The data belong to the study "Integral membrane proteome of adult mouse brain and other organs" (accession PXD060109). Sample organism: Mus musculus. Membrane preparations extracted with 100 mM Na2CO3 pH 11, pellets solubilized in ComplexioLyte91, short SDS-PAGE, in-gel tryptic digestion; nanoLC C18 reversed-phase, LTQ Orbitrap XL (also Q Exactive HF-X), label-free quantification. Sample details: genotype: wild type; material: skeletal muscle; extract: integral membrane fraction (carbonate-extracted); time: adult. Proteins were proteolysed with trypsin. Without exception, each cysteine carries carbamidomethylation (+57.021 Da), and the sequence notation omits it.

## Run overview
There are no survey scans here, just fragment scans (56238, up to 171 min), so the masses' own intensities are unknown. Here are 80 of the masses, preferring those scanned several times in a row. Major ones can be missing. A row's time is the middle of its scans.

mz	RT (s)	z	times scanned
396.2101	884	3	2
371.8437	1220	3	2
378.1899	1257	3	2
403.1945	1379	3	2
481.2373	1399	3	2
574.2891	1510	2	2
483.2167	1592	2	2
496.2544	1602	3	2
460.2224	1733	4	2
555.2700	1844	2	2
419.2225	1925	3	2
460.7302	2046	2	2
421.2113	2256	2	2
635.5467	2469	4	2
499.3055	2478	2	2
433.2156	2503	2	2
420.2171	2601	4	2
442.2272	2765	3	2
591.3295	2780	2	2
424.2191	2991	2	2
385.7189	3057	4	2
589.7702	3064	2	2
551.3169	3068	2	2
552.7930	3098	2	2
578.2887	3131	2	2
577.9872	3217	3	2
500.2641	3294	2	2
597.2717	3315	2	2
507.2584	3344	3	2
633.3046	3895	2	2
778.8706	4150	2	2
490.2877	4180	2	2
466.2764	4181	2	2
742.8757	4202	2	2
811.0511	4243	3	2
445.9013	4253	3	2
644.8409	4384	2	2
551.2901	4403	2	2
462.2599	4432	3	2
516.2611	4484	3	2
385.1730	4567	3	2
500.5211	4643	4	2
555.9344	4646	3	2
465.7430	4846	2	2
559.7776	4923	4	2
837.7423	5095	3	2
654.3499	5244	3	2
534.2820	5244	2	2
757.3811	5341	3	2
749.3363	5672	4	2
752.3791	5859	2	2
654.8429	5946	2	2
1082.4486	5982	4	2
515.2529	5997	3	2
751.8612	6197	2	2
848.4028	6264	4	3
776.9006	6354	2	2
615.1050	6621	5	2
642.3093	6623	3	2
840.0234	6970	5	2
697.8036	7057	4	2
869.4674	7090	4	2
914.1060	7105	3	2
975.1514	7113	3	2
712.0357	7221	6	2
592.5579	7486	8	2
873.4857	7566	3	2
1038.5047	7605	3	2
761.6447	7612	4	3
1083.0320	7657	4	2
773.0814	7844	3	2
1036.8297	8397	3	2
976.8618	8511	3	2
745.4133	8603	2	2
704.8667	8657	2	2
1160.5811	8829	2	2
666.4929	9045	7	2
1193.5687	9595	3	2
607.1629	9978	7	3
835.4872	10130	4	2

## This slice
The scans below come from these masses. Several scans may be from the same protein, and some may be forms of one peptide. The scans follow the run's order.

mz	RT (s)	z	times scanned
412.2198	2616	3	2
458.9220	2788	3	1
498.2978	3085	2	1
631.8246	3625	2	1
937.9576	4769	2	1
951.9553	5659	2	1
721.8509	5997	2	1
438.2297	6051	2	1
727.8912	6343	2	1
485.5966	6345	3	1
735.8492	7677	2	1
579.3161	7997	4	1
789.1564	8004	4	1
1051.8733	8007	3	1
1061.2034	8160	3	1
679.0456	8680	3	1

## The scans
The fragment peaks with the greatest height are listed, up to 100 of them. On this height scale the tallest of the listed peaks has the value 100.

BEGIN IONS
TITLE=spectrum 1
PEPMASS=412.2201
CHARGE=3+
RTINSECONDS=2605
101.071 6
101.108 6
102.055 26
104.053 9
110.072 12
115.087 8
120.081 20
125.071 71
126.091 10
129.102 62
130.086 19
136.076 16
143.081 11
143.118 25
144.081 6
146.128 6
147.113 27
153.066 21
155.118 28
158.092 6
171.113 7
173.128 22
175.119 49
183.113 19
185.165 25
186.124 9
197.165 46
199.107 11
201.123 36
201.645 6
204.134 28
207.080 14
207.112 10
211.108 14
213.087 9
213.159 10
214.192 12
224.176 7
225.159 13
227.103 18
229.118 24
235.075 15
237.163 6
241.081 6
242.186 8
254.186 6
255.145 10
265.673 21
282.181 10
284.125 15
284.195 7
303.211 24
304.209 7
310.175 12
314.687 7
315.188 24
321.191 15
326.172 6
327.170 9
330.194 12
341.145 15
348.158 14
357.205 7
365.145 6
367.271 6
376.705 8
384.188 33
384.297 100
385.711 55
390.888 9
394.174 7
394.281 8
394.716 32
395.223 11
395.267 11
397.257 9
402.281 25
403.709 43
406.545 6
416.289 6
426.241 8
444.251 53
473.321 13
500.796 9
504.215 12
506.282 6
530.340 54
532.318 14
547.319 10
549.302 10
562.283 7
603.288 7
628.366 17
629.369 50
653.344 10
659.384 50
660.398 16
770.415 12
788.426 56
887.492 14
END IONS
Top hit: M(ox)SLVEEGAVKR - firm
Protein: Glycogen phosphorylase, muscle form (Pygm, Q9WUB3)
Labelled peaks:
ion	m/z
y1	175.119
y2	303.211
y3	402.281
y3++	201.645
y4	473.321
y4++	237.163
y5	530.340
y5++	265.673
y6	659.384
y6++	330.194
y7	788.426
y7++	394.716
y8	887.492
y8++	444.251
y9++	500.796
b2	235.075
b3	348.158
y1-NH3	158.092
y6-H2O++	321.191
y7-H2O	770.415
y7-H2O++	385.711
a2	207.080
precursor-CH4SO+++	390.888
precursor-NH3+++	406.545
immonium K	101.108
immonium E	102.055
immonium M	104.053

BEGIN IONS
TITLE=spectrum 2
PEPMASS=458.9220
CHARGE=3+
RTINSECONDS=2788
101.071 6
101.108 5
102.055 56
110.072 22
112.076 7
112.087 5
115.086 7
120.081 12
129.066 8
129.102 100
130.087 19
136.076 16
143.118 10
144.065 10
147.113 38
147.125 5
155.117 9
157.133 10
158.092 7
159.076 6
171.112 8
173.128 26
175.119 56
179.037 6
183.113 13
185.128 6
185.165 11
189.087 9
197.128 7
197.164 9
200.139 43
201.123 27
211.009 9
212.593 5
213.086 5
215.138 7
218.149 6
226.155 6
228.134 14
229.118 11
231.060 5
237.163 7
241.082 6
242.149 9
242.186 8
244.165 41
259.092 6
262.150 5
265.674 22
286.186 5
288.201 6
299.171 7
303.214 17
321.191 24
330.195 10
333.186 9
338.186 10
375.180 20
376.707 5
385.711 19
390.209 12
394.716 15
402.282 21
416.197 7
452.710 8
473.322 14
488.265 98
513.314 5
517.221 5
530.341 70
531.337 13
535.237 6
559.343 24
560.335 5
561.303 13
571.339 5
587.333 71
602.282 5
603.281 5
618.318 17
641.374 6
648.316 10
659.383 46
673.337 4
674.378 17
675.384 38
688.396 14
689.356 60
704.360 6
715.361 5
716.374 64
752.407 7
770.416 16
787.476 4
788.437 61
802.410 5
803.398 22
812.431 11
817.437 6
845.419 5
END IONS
Against scan 1, the neutral mass is about 140.11 Da heavier. The peaks in common include that scan's y3, y4, y4++, y5, y5++, y6, y6++ and y7++. Shifted by that mass: scan 1's b2 to 375.180 (b3 here), b3 to 488.265 (b4 here).
Top hit: RMSLVEEGAVKR - firm
Protein: Glycogen phosphorylase, muscle form (Pygm, Q9WUB3)
Labelled peaks:
ion	m/z
y1	175.119
y2	303.214
y3	402.282
y4	473.322
y4++	237.163
y5	530.341
y5++	265.674
y6	659.383
y6++	330.195
y7++	394.716
b3	375.180
b4	488.265
b5	587.333
b6	716.374
b7	845.419
y1-NH3	158.092
y2-NH3	286.186
y5-NH3	513.314
y6-H2O	641.374
y6-H2O++	321.191
y7-H2O	770.416
y7-H2O++	385.711
GAV internal	228.134
immonium K	101.108
immonium E	102.055
immonium R-NH3	112.087

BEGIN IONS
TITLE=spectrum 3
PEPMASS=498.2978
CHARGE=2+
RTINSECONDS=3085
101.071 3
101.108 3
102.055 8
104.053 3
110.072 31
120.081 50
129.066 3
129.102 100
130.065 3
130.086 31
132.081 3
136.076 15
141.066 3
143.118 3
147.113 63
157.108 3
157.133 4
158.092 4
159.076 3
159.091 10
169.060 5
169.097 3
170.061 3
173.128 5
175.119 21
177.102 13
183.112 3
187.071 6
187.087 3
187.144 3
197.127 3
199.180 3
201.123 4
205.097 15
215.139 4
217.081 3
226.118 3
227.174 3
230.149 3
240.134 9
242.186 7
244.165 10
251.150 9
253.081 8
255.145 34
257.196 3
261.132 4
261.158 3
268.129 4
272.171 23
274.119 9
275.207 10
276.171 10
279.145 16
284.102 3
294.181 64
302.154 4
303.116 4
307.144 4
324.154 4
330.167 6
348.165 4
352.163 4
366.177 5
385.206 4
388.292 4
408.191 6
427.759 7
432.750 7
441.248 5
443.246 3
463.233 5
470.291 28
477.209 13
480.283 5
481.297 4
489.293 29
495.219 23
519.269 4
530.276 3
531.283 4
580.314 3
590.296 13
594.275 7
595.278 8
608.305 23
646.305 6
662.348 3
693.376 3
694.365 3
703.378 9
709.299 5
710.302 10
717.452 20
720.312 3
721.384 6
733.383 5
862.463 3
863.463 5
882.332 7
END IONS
Top hit: (fo)-IHSEILKK - good
Protein: Glycogen phosphorylase, muscle form (Pygm, Q9WUB3)
Labelled peaks:
ion	m/z
y1	147.113
y2	275.207
y3	388.292
y6	717.452
y7++	427.759
b2	279.145
b3	366.177
b4	495.219
b5	608.305
b6	721.384
y1-H2O	129.102
y1-NH3	130.086
y2-H2O	257.196
b2-H2O	261.132
b3-H2O	348.165
b4-H2O	477.209
b5-H2O	590.296
b6-H2O	703.378
a2	251.150
precursor-H2O++	489.293
SEI internal	330.167
SEIL internal	443.246
immonium K	101.108
immonium E	102.055
immonium H	110.072

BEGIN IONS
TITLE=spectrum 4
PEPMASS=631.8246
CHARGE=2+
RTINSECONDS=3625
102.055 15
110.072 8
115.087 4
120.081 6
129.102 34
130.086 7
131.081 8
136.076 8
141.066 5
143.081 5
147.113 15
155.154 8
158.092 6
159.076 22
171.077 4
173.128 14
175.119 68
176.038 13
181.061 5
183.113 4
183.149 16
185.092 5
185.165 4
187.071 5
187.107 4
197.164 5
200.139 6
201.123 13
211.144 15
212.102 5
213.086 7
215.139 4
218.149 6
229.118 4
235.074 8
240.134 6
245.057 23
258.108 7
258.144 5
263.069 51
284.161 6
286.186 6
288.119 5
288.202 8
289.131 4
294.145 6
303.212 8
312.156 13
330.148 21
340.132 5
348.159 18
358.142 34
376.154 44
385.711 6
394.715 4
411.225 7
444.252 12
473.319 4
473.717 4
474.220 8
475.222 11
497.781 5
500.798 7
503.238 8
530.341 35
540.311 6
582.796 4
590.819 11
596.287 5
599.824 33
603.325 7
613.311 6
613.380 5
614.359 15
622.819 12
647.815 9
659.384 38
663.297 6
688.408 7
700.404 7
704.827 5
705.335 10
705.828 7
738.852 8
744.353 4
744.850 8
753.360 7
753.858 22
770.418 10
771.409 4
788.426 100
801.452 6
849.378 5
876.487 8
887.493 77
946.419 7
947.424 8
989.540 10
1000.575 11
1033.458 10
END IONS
Compared with scan 1, this peptide measures about 28.00 Da heavier. Shared peaks include that scan's y4, y5, y6, y7, y7++, y8, y8++ and y9++. Shifted by that mass: scan 1's b2 to 263.069, b3 to 376.154.
Top hit: (fo)-M(ox)SLVEEGAVKR - good; else M(ox)S(fo)LVEEGAVKR - speculative
These differ only in where the modification sits.
Protein: Glycogen phosphorylase, muscle form (Pygm, Q9WUB3)
Labelled peaks, taking the likeliest candidate:
ion	m/z
y1	175.119
y2	303.212
y4	473.319
y5	530.341
y6	659.384
y7	788.426
y7++	394.715
y8	887.493
y8++	444.252
y9	1000.575
y9++	500.798
b1	176.038
b2	263.069
b3	376.154
b4	475.222
y1-NH3	158.092
y2-NH3	286.186
y7-H2O	770.418
y7-H2O++	385.711
b2-H2O	245.057
b3-CH4SO	312.156
b3-H2O	358.142
b4-CH4SO	411.225
a2	235.074
a3	348.159
precursor-CH4SO++	599.824
precursor-H2O++	622.819
EG-CO internal	159.076
SL-CO internal	173.128
SL-H2O internal	183.113
EG internal	187.071
SL internal	201.123
VE internal	229.118
EGA internal	258.108
immonium E	102.055

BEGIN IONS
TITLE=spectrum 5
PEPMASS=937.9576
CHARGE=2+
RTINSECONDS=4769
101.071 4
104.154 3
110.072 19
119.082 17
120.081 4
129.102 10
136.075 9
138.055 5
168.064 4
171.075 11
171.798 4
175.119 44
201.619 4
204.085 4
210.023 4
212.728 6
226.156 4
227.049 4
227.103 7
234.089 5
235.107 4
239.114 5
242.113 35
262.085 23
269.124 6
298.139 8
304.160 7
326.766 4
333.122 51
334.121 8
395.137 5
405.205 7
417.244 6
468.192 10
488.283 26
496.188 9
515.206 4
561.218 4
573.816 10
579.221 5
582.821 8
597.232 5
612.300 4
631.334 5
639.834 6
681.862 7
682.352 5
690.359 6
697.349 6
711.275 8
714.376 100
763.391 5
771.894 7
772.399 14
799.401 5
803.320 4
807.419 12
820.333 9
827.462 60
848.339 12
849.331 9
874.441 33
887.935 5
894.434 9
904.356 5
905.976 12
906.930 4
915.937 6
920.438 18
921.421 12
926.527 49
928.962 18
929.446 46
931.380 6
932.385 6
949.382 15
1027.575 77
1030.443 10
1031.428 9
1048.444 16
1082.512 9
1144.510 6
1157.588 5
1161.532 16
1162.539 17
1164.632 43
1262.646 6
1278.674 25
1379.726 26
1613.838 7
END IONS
Top hit: TCAYTNHTVLPEALER - firm
Protein: Glycogen phosphorylase, muscle form (Pygm, Q9WUB3) (or a close relative)
Labelled peaks:
ion	m/z
y1	175.119
y2	304.160
y3	417.244
y4	488.283
y6	714.376
y7	827.462
y8	926.527
y9	1027.575
y10	1164.632
y10++	582.821
y11	1278.674
y12	1379.726
y12++	690.359
y13++	771.894
y14	1613.838
y14++	807.419
b2	262.085
b3	333.122
b4	496.188
b5	597.232
b6	711.275
b7	848.339
b8	949.382
b9	1048.444
b10	1161.532
y6-NH3	697.349
y10-H2O++	573.816
y11-NH3++	631.334
y13-NH3++	763.391
b5-H2O	579.221
b8-H2O	931.380
b9-H2O	1030.443
b9-NH3	1031.428
b10-NH3	1144.510
a2	234.089
a4	468.192
a7	820.333
precursor-NH3++	929.446
PE internal	227.103
AY internal	235.107
HT internal	239.114
PEA internal	298.139
CAY internal	395.137
immonium H	110.072
immonium Y	136.075
b8-H2O isotope	932.385
b10 isotope	1162.539

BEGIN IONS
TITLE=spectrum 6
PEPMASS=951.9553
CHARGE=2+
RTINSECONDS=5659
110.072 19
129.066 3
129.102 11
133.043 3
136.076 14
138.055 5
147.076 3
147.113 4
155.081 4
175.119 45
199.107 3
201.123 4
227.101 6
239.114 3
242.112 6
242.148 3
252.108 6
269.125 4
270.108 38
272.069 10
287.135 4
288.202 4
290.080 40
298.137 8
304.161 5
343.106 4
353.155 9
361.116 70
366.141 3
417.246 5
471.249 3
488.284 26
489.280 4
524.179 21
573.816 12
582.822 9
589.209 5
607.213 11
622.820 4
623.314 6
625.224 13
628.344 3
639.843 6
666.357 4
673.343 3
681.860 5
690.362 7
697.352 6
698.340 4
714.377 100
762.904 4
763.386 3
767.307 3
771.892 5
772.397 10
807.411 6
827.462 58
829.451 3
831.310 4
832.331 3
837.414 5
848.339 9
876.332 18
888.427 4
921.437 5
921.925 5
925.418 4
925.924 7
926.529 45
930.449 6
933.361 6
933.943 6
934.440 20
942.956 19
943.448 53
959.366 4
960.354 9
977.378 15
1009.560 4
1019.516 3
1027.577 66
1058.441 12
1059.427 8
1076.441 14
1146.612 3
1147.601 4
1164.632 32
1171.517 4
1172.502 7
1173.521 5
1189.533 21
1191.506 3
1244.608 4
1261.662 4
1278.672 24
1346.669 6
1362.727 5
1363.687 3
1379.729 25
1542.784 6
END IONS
Compared with scan 5, this peptide measures about 28.00 Da heavier. Shared peaks include scan 5's y9, y10, y10++, y11, y12, y12++, y13++ and y14++. Moved by the same mass: scan 5's b2 to 290.080, b3 to 361.116, b4 to 524.179, b5 to 625.224, b7 to 876.332.
Top hit: (fo)-TCAYTNHTVLPEALER - good
Protein: Glycogen phosphorylase, muscle form (Pygm, Q9WUB3) (or a close relative)
Labelled peaks:
ion	m/z
y1	175.119
y2	304.161
y3	417.246
y4	488.284
y6	714.377
y7	827.462
y8	926.529
y9	1027.577
y10	1164.632
y10++	582.822
y11	1278.672
y11++	639.843
y12	1379.729
y12++	690.362
y13	1542.784
y13++	771.892
y14++	807.411
b2	290.080
b3	361.116
b4	524.179
b5	625.224
b7	876.332
b8	977.378
b9	1076.441
b10	1189.533
y2-NH3	287.135
y4-NH3	471.249
y6-NH3	697.352
y9-H2O	1009.560
y10-H2O	1146.612
y10-NH3	1147.601
y10-H2O++	573.816
y11-NH3	1261.662
y12-NH3++	681.860
y13-NH3++	763.386
b2-H2O	272.069
b3-H2O	343.106
b5-H2O	607.213
b8-H2O	959.366
b8-NH3	960.354
b9-H2O	1058.441
b9-NH3	1059.427
b10-H2O	1171.517
b10-NH3	1172.502
a7	848.339
precursor-H2O++	942.956
precursor-NH3++	943.448
PE-CO internal	199.107
TV internal	201.123
PE internal	227.101
HT internal	239.114
NH internal	252.108
PEA internal	298.137
TNH internal	353.155
immonium H	110.072
immonium C(cam)	133.043
immonium Y	136.076

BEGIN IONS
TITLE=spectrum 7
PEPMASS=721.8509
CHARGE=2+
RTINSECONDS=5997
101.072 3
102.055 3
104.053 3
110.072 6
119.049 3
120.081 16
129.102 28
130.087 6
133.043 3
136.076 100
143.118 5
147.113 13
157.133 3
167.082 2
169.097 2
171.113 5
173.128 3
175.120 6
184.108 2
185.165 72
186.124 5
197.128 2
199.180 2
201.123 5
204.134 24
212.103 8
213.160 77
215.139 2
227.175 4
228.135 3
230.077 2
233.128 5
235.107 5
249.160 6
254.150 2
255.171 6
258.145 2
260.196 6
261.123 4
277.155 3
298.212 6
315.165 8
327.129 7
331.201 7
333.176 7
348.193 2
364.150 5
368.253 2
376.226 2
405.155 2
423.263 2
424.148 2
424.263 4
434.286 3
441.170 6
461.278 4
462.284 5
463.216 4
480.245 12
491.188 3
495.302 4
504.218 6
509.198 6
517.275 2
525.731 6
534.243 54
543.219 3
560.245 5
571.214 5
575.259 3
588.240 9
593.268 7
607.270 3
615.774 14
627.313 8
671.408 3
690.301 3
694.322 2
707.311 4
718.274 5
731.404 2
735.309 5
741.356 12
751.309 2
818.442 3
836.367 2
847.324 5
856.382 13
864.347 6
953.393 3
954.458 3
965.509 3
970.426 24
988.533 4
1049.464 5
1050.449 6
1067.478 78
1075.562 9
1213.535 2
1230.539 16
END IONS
Top hit: VLYPNDNFFEGK - firm
Protein: Glycogen phosphorylase, muscle form (Pygm, Q9WUB3) (or a close relative)
Labelled peaks:
ion	m/z
y1	147.113
y2	204.134
y3	333.176
y4	480.245
y5	627.313
y6	741.356
y7	856.382
y8	970.426
y9	1067.478
y9++	534.243
y10	1230.539
y10++	615.774
b2	213.160
b3	376.226
y1-H2O	129.102
y1-NH3	130.087
y2-H2O	186.124
y3-H2O	315.165
y4-NH3	463.216
y8-NH3	953.393
y9-H2O	1049.464
y9-NH3	1050.449
y9-NH3++	525.731
a2	185.165
PN-CO internal	184.108
PN internal	212.103
ND internal	230.077
YP-CO internal	233.128
LY-CO internal	249.160
YP internal	261.123
LY internal	277.155
PND internal	327.129
PNDN internal	441.170
NDNF internal	491.188
PNDNF internal	588.240
PNDNFF internal	735.309
immonium E	102.055
immonium F	120.081
immonium Y	136.076

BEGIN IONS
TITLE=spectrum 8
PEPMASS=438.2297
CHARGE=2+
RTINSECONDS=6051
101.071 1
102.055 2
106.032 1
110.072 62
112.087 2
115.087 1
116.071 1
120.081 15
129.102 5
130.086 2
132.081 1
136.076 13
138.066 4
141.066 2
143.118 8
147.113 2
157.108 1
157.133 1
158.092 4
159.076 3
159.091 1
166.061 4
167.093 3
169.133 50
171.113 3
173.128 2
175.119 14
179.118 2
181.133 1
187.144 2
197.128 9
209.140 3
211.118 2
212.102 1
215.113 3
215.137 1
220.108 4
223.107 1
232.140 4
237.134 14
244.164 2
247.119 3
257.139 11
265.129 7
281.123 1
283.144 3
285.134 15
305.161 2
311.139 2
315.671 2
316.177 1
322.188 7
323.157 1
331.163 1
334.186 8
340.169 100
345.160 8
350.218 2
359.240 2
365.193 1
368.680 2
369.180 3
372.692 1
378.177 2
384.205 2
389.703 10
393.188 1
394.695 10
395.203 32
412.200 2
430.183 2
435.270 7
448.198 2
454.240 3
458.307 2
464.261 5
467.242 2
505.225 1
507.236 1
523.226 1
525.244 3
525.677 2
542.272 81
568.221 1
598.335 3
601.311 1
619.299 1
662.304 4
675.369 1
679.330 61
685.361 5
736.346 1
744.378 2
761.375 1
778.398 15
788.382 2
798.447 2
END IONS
Top hit: PVHFYGR - firm
Protein: Glycogen phosphorylase, muscle form (Pygm, Q9WUB3) (or a close relative)
Labelled peaks:
ion	m/z
y1	175.119
y2	232.140
y3	395.203
y4	542.272
y5	679.330
y5++	340.169
y6	778.398
y6++	389.703
b2	197.128
b3	334.186
y1-H2O	157.108
y1-NH3	158.092
y2-NH3	215.113
y3-NH3	378.177
y4-NH3	525.244
y5-NH3	662.304
y6-NH3	761.375
b2-H2O	179.118
b3-H2O	316.177
a2	169.133
VH-CO internal	209.140
VH internal	237.134
HF-CO internal	257.139
FY-CO internal	283.144
HF internal	285.134
FY internal	311.139
VHF internal	384.205
HFY internal	448.198
immonium H	110.072
immonium R-NH3	112.087
immonium F	120.081
immonium Y	136.076

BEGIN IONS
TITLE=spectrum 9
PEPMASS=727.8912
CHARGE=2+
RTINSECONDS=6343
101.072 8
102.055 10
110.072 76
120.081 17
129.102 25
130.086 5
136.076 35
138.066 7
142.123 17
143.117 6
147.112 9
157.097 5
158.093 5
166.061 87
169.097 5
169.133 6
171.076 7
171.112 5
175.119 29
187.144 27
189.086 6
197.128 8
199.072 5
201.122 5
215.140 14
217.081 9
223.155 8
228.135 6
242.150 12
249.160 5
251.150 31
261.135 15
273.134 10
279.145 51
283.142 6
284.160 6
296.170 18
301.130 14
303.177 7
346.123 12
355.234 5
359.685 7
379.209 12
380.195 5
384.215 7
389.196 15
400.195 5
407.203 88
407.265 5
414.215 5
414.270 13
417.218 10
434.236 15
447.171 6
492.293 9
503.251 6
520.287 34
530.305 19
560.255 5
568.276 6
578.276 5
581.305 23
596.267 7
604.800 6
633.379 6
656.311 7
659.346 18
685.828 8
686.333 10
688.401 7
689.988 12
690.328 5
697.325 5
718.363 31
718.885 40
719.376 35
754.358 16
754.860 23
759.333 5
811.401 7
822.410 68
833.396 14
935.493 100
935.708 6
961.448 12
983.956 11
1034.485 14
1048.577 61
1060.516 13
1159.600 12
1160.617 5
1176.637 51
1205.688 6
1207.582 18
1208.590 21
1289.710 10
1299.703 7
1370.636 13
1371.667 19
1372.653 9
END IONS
Top hit: (fo)-HLQIIYEINQR - good
Protein: Glycogen phosphorylase, muscle form (Pygm, Q9WUB3)
Labelled peaks:
ion	m/z
y1	175.119
y2	303.177
y3	417.218
y4	530.305
y5	659.346
y6	822.410
y7	935.493
y8	1048.577
y9	1176.637
y10	1289.710
b1	166.061
b2	279.145
b3	407.203
b4	520.287
y1-NH3	158.093
y3-NH3	400.195
y9-NH3	1159.600
b2-H2O	261.135
b3-H2O	389.196
a1	138.066
a2	251.150
a3	379.209
a4	492.293
precursor-H2O++	718.885
precursor-NH3++	719.376
IN internal	228.135
LQ internal	242.150
LQI internal	355.234
immonium Q	101.072
immonium E	102.055
immonium H	110.072
immonium Y	136.076

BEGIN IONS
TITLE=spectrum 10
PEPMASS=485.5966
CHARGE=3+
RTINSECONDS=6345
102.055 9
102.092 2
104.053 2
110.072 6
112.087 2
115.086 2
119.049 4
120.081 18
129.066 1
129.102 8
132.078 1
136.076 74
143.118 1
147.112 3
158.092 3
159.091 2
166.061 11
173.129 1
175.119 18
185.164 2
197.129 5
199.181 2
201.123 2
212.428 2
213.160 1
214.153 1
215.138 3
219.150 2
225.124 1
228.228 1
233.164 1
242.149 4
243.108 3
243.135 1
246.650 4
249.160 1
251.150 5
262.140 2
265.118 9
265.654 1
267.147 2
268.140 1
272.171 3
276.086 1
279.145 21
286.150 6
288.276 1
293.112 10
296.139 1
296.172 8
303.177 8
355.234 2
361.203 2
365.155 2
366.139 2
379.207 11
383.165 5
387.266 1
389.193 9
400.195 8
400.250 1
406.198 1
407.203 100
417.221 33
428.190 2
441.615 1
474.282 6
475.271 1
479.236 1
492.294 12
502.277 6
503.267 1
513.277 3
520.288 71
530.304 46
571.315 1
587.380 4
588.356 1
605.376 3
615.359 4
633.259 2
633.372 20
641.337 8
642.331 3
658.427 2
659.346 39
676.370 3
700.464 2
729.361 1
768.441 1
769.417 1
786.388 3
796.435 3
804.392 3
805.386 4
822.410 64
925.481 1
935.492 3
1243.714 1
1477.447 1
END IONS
Same neutral mass as scan 9, in a different charge state and at about the same time. The peaks in common include scan 9's b4, y1, y2, y3, y4, y5, y6 and y7.
Top hit: (fo)-HLQIIYEINQR - good
Protein: Glycogen phosphorylase, muscle form (Pygm, Q9WUB3)
Labelled peaks:
ion	m/z
y1	175.119
y2	303.177
y3	417.221
y4	530.304
y4++	265.654
y5	659.346
y6	822.410
y7	935.492
b1	166.061
b2	279.145
b3	407.203
b4	520.288
b5	633.372
b6	796.435
b7	925.481
y1-NH3	158.092
y2-NH3	286.150
y3-NH3	400.195
y4-NH3	513.277
y5-H2O	641.337
y6-H2O	804.392
y6-NH3	805.386
b3-H2O	389.193
b4-H2O	502.277
b5-H2O	615.359
a2	251.150
a3	379.207
a4	492.294
a5	605.376
a6	768.441
LQ-CO internal	214.153
EI-CO internal	215.138
EI-H2O internal	225.124
LQ internal	242.149
NQ internal	243.108
EI internal	243.135
YE-CO internal	265.118
YE internal	293.112
LQI internal	355.234
IYE internal	406.198
immonium E	102.055
immonium H	110.072
immonium R-NH3	112.087
immonium Y	136.076

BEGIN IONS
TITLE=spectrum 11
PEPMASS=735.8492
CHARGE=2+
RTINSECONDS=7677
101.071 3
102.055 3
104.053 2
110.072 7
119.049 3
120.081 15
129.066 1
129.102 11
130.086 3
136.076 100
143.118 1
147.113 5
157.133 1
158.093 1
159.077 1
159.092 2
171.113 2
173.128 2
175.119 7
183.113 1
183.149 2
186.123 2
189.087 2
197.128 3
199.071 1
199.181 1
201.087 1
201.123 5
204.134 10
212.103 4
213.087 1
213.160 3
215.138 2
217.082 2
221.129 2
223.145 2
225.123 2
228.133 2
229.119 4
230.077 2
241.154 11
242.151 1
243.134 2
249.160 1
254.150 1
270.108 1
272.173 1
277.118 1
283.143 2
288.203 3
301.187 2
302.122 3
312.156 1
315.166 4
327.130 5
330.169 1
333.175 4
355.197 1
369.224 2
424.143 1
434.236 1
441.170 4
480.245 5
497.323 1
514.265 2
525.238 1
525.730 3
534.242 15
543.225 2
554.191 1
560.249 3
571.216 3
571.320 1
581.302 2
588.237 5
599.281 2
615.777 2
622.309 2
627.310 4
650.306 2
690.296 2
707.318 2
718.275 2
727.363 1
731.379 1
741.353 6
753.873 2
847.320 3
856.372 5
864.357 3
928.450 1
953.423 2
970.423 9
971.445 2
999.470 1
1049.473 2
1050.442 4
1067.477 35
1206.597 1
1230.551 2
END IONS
Against scan 7, the neutral mass is about 28.00 Da heavier. The peaks in common include scan 7's y5, y6, y7, y8, y9, y9++, y10 and y10++. Shifted by that mass: that scan's b2 to 241.154.
Top hit: (fo)-VLYPNDNFFEGK - good
Protein: Glycogen phosphorylase, muscle form (Pygm, Q9WUB3) (or a close relative)
Labelled peaks:
ion	m/z
y1	147.113
y2	204.134
y3	333.175
y4	480.245
y5	627.310
y6	741.353
y7	856.372
y8	970.423
y9	1067.477
y9++	534.242
y10	1230.551
y10++	615.777
b2	241.154
y1-H2O	129.102
y1-NH3	130.086
y2-H2O	186.123
y3-H2O	315.166
y9-H2O	1049.473
y9-NH3	1050.442
y9-H2O++	525.238
y9-NH3++	525.730
b2-H2O	223.145
a2	213.160
PN internal	212.103
ND internal	230.077
FE internal	277.118
PND internal	327.130
PNDN internal	441.170
PNDNF internal	588.237
immonium E	102.055
immonium F	120.081
immonium Y	136.076

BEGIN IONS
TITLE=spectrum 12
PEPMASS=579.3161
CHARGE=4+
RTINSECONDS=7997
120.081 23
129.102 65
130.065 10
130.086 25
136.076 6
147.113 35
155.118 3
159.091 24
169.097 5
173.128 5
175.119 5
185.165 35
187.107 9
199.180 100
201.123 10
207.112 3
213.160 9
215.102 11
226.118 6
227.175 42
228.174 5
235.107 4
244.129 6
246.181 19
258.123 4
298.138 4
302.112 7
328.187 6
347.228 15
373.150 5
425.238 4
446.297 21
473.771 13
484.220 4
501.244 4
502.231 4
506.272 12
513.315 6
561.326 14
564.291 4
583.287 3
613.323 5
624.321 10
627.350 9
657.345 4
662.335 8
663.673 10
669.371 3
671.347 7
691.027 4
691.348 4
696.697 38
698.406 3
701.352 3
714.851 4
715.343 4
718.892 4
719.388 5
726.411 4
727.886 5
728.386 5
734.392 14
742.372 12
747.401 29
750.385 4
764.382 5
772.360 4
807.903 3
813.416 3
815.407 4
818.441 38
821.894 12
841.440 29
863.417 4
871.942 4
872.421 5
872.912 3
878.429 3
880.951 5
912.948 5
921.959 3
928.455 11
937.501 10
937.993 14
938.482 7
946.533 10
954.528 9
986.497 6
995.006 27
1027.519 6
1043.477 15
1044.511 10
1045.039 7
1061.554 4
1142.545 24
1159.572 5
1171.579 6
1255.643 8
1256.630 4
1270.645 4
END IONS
Top hit: ILVDLERLDWDKAWDVTVK - firm
Protein: Glycogen phosphorylase, muscle form (Pygm, Q9WUB3)
Labelled peaks:
ion	m/z
y1	147.113
y2	246.181
y3	347.228
y4	446.297
y5	561.326
y6	747.401
y7	818.441
y8	946.533
y8++	473.771
y9	1061.554
y10++	624.321
y14++	880.951
y15++	937.501
y16++	995.006
y16+++	663.673
y17+++	696.697
y18+++	734.392
b2	227.175
b10++	627.350
y1-H2O	129.102
y1-NH3	130.086
y14-H2O++	871.942
y16-NH3++	986.497
a2	199.180
VT-CO internal	173.128
LV-CO internal	185.165
VD-CO internal	187.107
VT internal	201.123
LV internal	213.160
VD internal	215.102
DK internal	244.129
AW internal	258.123
DW internal	302.112
LVD internal	328.187
AWD internal	373.150
WDKA internal	501.244
WDVT internal	502.231
immonium W	159.091

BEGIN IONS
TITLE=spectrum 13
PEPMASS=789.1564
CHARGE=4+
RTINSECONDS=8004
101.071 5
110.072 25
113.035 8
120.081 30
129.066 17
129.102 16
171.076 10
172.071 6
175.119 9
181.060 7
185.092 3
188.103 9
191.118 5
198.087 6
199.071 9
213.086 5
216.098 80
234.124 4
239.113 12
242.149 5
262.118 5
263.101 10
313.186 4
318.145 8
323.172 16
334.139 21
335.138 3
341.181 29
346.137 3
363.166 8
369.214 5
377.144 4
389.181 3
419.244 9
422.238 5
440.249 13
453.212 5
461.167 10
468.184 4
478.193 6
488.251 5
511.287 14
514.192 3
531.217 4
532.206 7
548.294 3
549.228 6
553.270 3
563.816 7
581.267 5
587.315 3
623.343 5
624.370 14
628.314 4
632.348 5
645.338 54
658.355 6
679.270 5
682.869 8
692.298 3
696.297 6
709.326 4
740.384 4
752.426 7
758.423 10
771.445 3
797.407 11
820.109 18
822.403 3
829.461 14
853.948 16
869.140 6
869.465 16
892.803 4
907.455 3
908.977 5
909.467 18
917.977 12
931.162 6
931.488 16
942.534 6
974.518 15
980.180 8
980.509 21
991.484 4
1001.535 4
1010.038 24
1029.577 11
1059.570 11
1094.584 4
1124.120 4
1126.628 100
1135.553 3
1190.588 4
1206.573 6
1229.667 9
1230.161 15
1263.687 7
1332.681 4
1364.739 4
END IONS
Top hit: TNFDAFPDKVAIQLNDTHPSLAIPELMR - firm
Protein: Glycogen phosphorylase, muscle form (Pygm, Q9WUB3)
Labelled peaks:
ion	m/z
y1	175.119
y3	419.244
y5	645.338
y5++	323.172
y6	758.423
y7	829.461
y8	942.534
y9	1029.577
y10	1126.628
y10++	563.816
y11	1263.687
y11++	632.348
y12	1364.739
y12++	682.869
y13++	740.384
y14++	797.407
y15++	853.948
y16++	917.977
y17++	974.518
y18++	1010.038
y19++	1059.570
y22++	1229.667
y22+++	820.109
y23+++	869.140
y24+++	892.803
y25+++	931.162
y26+++	980.180
b2	216.098
b3	363.166
b4	478.193
b5	549.228
b6	696.297
b10	1135.553
b11	1206.573
y5-NH3	628.314
y11-H2O++	623.343
y16-H2O++	908.977
y16-NH3++	909.467
y18-NH3++	1001.535
b2-H2O	198.087
b2-NH3	199.071
b3-NH3	346.137
b4-NH3	461.167
b5-H2O	531.217
b5-NH3	532.206
b6-NH3	679.270
a2	188.103
PS internal	185.092
PD internal	213.086
NF-CO internal	234.124
TH internal	239.113
IQ internal	242.149
NF internal	262.118
FD internal	263.101
AIQ internal	313.186
FDA internal	334.139
PDK internal	341.181
PSLA internal	369.214
NFD internal	377.144
PDKV internal	440.249
NDTH internal	468.184
FPDK internal	488.251
PDKVA internal	511.287
PDKVAI internal	624.370
immonium Q	101.071
immonium H	110.072
immonium F	120.081
y26+++ isotope	980.509
y22++ isotope	1230.161

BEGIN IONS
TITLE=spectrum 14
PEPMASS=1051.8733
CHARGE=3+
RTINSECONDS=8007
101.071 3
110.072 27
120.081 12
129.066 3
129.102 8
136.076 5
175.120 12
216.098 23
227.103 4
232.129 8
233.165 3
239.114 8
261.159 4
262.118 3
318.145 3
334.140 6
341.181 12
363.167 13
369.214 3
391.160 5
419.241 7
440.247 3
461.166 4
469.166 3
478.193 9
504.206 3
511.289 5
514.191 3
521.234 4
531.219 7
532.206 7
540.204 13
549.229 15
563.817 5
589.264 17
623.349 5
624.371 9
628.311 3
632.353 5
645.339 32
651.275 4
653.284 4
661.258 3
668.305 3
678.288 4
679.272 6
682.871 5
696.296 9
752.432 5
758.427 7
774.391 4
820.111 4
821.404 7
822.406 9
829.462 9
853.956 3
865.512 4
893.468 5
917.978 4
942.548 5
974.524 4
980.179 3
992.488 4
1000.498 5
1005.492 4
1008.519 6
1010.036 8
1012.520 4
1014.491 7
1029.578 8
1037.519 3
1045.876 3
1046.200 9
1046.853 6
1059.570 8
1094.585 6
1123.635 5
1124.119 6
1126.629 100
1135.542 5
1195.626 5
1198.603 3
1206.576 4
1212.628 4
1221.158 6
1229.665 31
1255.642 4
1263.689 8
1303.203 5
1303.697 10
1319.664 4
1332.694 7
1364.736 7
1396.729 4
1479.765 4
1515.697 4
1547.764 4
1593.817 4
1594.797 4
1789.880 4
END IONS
The same neutral mass as scan 13, in a different charge state and at about the same time. Recurring here: that scan's y12++, y15++, y16++, y17++, y18++, y19++, y22++ and y26+++.
Top hit: TNFDAFPDKVAIQLNDTHPSLAIPELMR - firm
Protein: Glycogen phosphorylase, muscle form (Pygm, Q9WUB3)
Labelled peaks:
ion	m/z
y1	175.120
y3	419.241
y5	645.339
y6	758.427
y7	829.462
y8	942.548
y9	1029.578
y10	1126.629
y10++	563.817
y11	1263.689
y11++	632.353
y12	1364.736
y12++	682.871
y13	1479.765
y14	1593.817
y15++	853.956
y16++	917.978
y17++	974.524
y18++	1010.036
y19++	1059.570
y20++	1123.635
y22++	1229.665
y23++	1303.203
y26+++	980.179
b2	216.098
b3	363.167
b4	478.193
b5	549.229
b6	696.296
b10	1135.542
b11	1206.576
b12	1319.664
b16	1789.880
b18++	1014.491
b22++	1198.603
y5-NH3	628.311
y11-H2O++	623.349
y22-NH3++	1221.158
b4-NH3	461.166
b5-H2O	531.219
b5-NH3	532.206
b6-H2O	678.288
b6-NH3	679.272
b18-H2O++	1005.492
a5	521.234
a6	668.305
precursor-H2O+++	1045.876
precursor-NH3+++	1046.200
PE internal	227.103
TH internal	239.114
NF internal	262.118
FDA internal	334.140
PDK internal	341.181
PSLA internal	369.214
PDKVA internal	511.289
PDKVAI internal	624.371
immonium Q	101.071
immonium H	110.072
immonium F	120.081
y23++ isotope	1303.697

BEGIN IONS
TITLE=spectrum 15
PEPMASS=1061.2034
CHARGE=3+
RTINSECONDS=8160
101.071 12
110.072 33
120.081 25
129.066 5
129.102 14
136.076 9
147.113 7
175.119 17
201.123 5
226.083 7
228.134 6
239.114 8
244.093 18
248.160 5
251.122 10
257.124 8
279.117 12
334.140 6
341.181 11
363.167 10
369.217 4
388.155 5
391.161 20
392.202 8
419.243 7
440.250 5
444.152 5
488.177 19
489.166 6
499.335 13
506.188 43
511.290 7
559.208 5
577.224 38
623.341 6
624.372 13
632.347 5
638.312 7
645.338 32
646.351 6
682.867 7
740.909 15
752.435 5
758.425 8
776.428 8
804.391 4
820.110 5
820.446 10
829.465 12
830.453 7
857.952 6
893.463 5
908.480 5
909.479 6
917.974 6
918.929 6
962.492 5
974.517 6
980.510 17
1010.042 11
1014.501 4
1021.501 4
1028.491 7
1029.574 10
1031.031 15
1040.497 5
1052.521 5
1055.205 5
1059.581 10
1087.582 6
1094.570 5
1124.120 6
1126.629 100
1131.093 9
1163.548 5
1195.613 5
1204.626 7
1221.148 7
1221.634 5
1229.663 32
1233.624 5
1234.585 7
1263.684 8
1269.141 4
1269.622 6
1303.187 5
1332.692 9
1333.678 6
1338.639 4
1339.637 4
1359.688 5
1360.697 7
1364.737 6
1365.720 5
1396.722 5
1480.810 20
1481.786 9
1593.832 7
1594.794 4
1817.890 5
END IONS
Relative to scan 14, this peptide measures about 27.99 Da heavier. Recurring here: scan 14's y12++, y14, y16++, y17++, y18++, y19++, y22++ and y23++. Moved by the same mass: that scan's b2 to 244.093, b3 to 391.161, b4 to 506.188, b5 to 577.224, b10 to 1163.548.
Top hit: (fo)-TNFDAFPDKVAIQLNDTHPSLAIPELMR - good
Protein: Glycogen phosphorylase, muscle form (Pygm, Q9WUB3)
Labelled peaks:
ion	m/z
y1	175.119
y3	419.243
y5	645.338
y6	758.425
y7	829.465
y9	1029.574
y10	1126.629
y11	1263.684
y11++	632.347
y12	1364.737
y12++	682.867
y14	1593.832
y16++	917.974
y17++	974.517
y18++	1010.042
y19++	1059.581
y22++	1229.663
y23++	1303.187
b2	244.093
b3	391.161
b4	506.188
b5	577.224
b10	1163.548
b11	1234.585
b16	1817.890
b18++	1028.491
b23++	1269.141
y11-H2O++	623.341
y16-NH3++	909.479
y22-NH3++	1221.148
b2-H2O	226.083
b4-H2O	488.177
b4-NH3	489.166
b5-H2O	559.208
a3	363.167
precursor-H2O+++	1055.205
SL internal	201.123
LN internal	228.134
TH internal	239.114
FDA internal	334.140
PDK internal	341.181
PDKV internal	440.250
PDKVA internal	511.290
PDKVAI internal	624.372
immonium Q	101.071
immonium H	110.072
immonium F	120.081

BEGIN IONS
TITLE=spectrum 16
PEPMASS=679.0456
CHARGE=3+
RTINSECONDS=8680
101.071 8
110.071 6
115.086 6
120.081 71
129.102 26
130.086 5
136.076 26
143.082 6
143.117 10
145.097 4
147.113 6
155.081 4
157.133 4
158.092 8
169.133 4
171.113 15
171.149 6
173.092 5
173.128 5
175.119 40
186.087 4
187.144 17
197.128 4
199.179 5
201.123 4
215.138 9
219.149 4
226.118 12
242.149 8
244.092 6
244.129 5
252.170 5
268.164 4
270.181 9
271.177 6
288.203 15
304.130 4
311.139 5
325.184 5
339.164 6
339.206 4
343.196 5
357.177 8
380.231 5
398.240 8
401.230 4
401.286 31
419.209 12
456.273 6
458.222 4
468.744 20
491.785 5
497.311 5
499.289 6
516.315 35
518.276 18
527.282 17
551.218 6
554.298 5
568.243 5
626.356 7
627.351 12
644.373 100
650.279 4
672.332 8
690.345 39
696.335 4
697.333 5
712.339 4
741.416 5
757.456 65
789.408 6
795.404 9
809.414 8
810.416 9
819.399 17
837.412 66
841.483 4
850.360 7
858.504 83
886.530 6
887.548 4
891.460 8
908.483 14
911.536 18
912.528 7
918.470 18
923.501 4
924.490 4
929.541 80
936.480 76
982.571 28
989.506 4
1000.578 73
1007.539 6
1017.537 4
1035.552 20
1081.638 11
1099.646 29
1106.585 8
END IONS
Top hit: (fo)-LKQEYFVVAATLQDIIR - good
Protein: Glycogen phosphorylase, muscle form (Pygm, Q9WUB3) (or a close relative)
Labelled peaks:
ion	m/z
y1	175.119
y2	288.203
y3	401.286
y4	516.315
y5	644.373
y6	757.456
y7	858.504
y8	929.541
y9	1000.578
y10	1099.646
b2	270.181
b3	398.240
b4	527.282
b5	690.345
b6	837.412
b6++	419.209
b7	936.480
b7++	468.744
b8	1035.552
b8++	518.276
b9	1106.585
y1-NH3	158.092
y2-NH3	271.177
y4-NH3	499.289
y5-H2O	626.356
y5-NH3	627.351
y7-NH3	841.483
y8-H2O	911.536
y8-H2O++	456.273
y9-H2O	982.571
y9-H2O++	491.785
y10-H2O	1081.638
b2-H2O	252.170
b3-H2O	380.231
b5-H2O	672.332
b6-H2O	819.399
b7-H2O	918.470
b8-H2O	1017.537
b14-NH3++	809.414
a7	908.483
AA-CO internal	115.086
AA internal	143.082
VA-CO internal	143.117
AT-CO internal	145.097
AT-H2O internal	155.081
VA internal	171.113
AT internal	173.092
TL-CO internal	187.144
TL-H2O internal	197.128
TL internal	215.138
AAT-H2O internal	226.118
LQ internal	242.149
QD internal	244.092
AAT internal	244.129
YF internal	311.139
TLQ-H2O internal	325.184
TLQ internal	343.196
LQD internal	357.177
TLQD internal	458.222
QEYF internal	568.243
immonium Q	101.071
immonium F	120.081
immonium Y	136.076

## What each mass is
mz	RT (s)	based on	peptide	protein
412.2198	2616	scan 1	M(ox)SLVEEGAVKR	Pygm
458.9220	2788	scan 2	RMSLVEEGAVKR	Pygm
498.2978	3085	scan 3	(fo)-IHSEILKK	Pygm
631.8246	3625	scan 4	(fo)-M(ox)SLVEEGAVKR (site uncertain)	Pygm
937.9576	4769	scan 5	TCAYTNHTVLPEALER	Pygm (or a close relative)
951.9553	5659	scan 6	(fo)-TCAYTNHTVLPEALER	Pygm (or a close relative)
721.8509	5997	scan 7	VLYPNDNFFEGK	Pygm (or a close relative)
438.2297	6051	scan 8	PVHFYGR	Pygm (or a close relative)
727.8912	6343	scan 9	(fo)-HLQIIYEINQR	Pygm
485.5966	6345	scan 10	(fo)-HLQIIYEINQR	Pygm
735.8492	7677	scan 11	(fo)-VLYPNDNFFEGK	Pygm (or a close relative)
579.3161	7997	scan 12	ILVDLERLDWDKAWDVTVK	Pygm
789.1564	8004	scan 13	TNFDAFPDKVAIQLNDTHPSLAIPELMR	Pygm
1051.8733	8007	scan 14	TNFDAFPDKVAIQLNDTHPSLAIPELMR	Pygm
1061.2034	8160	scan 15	(fo)-TNFDAFPDKVAIQLNDTHPSLAIPELMR	Pygm
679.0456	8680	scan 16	(fo)-LKQEYFVVAATLQDIIR	Pygm (or a close relative)

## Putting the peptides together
- Scans 1, 2, 3, 4, 5, 6, 7, 8, 9, 10, 11, 12, 13, 14, 15 and 16: 10 peptides of Glycogen phosphorylase, muscle form (Pygm, Q9WUB3). These scans cover residues 200-206, 279-290, 294-310, 325-387, 400-410, 428-439 and 459-466 of its 842 residues. 4 of the peptides could also come from a close relative.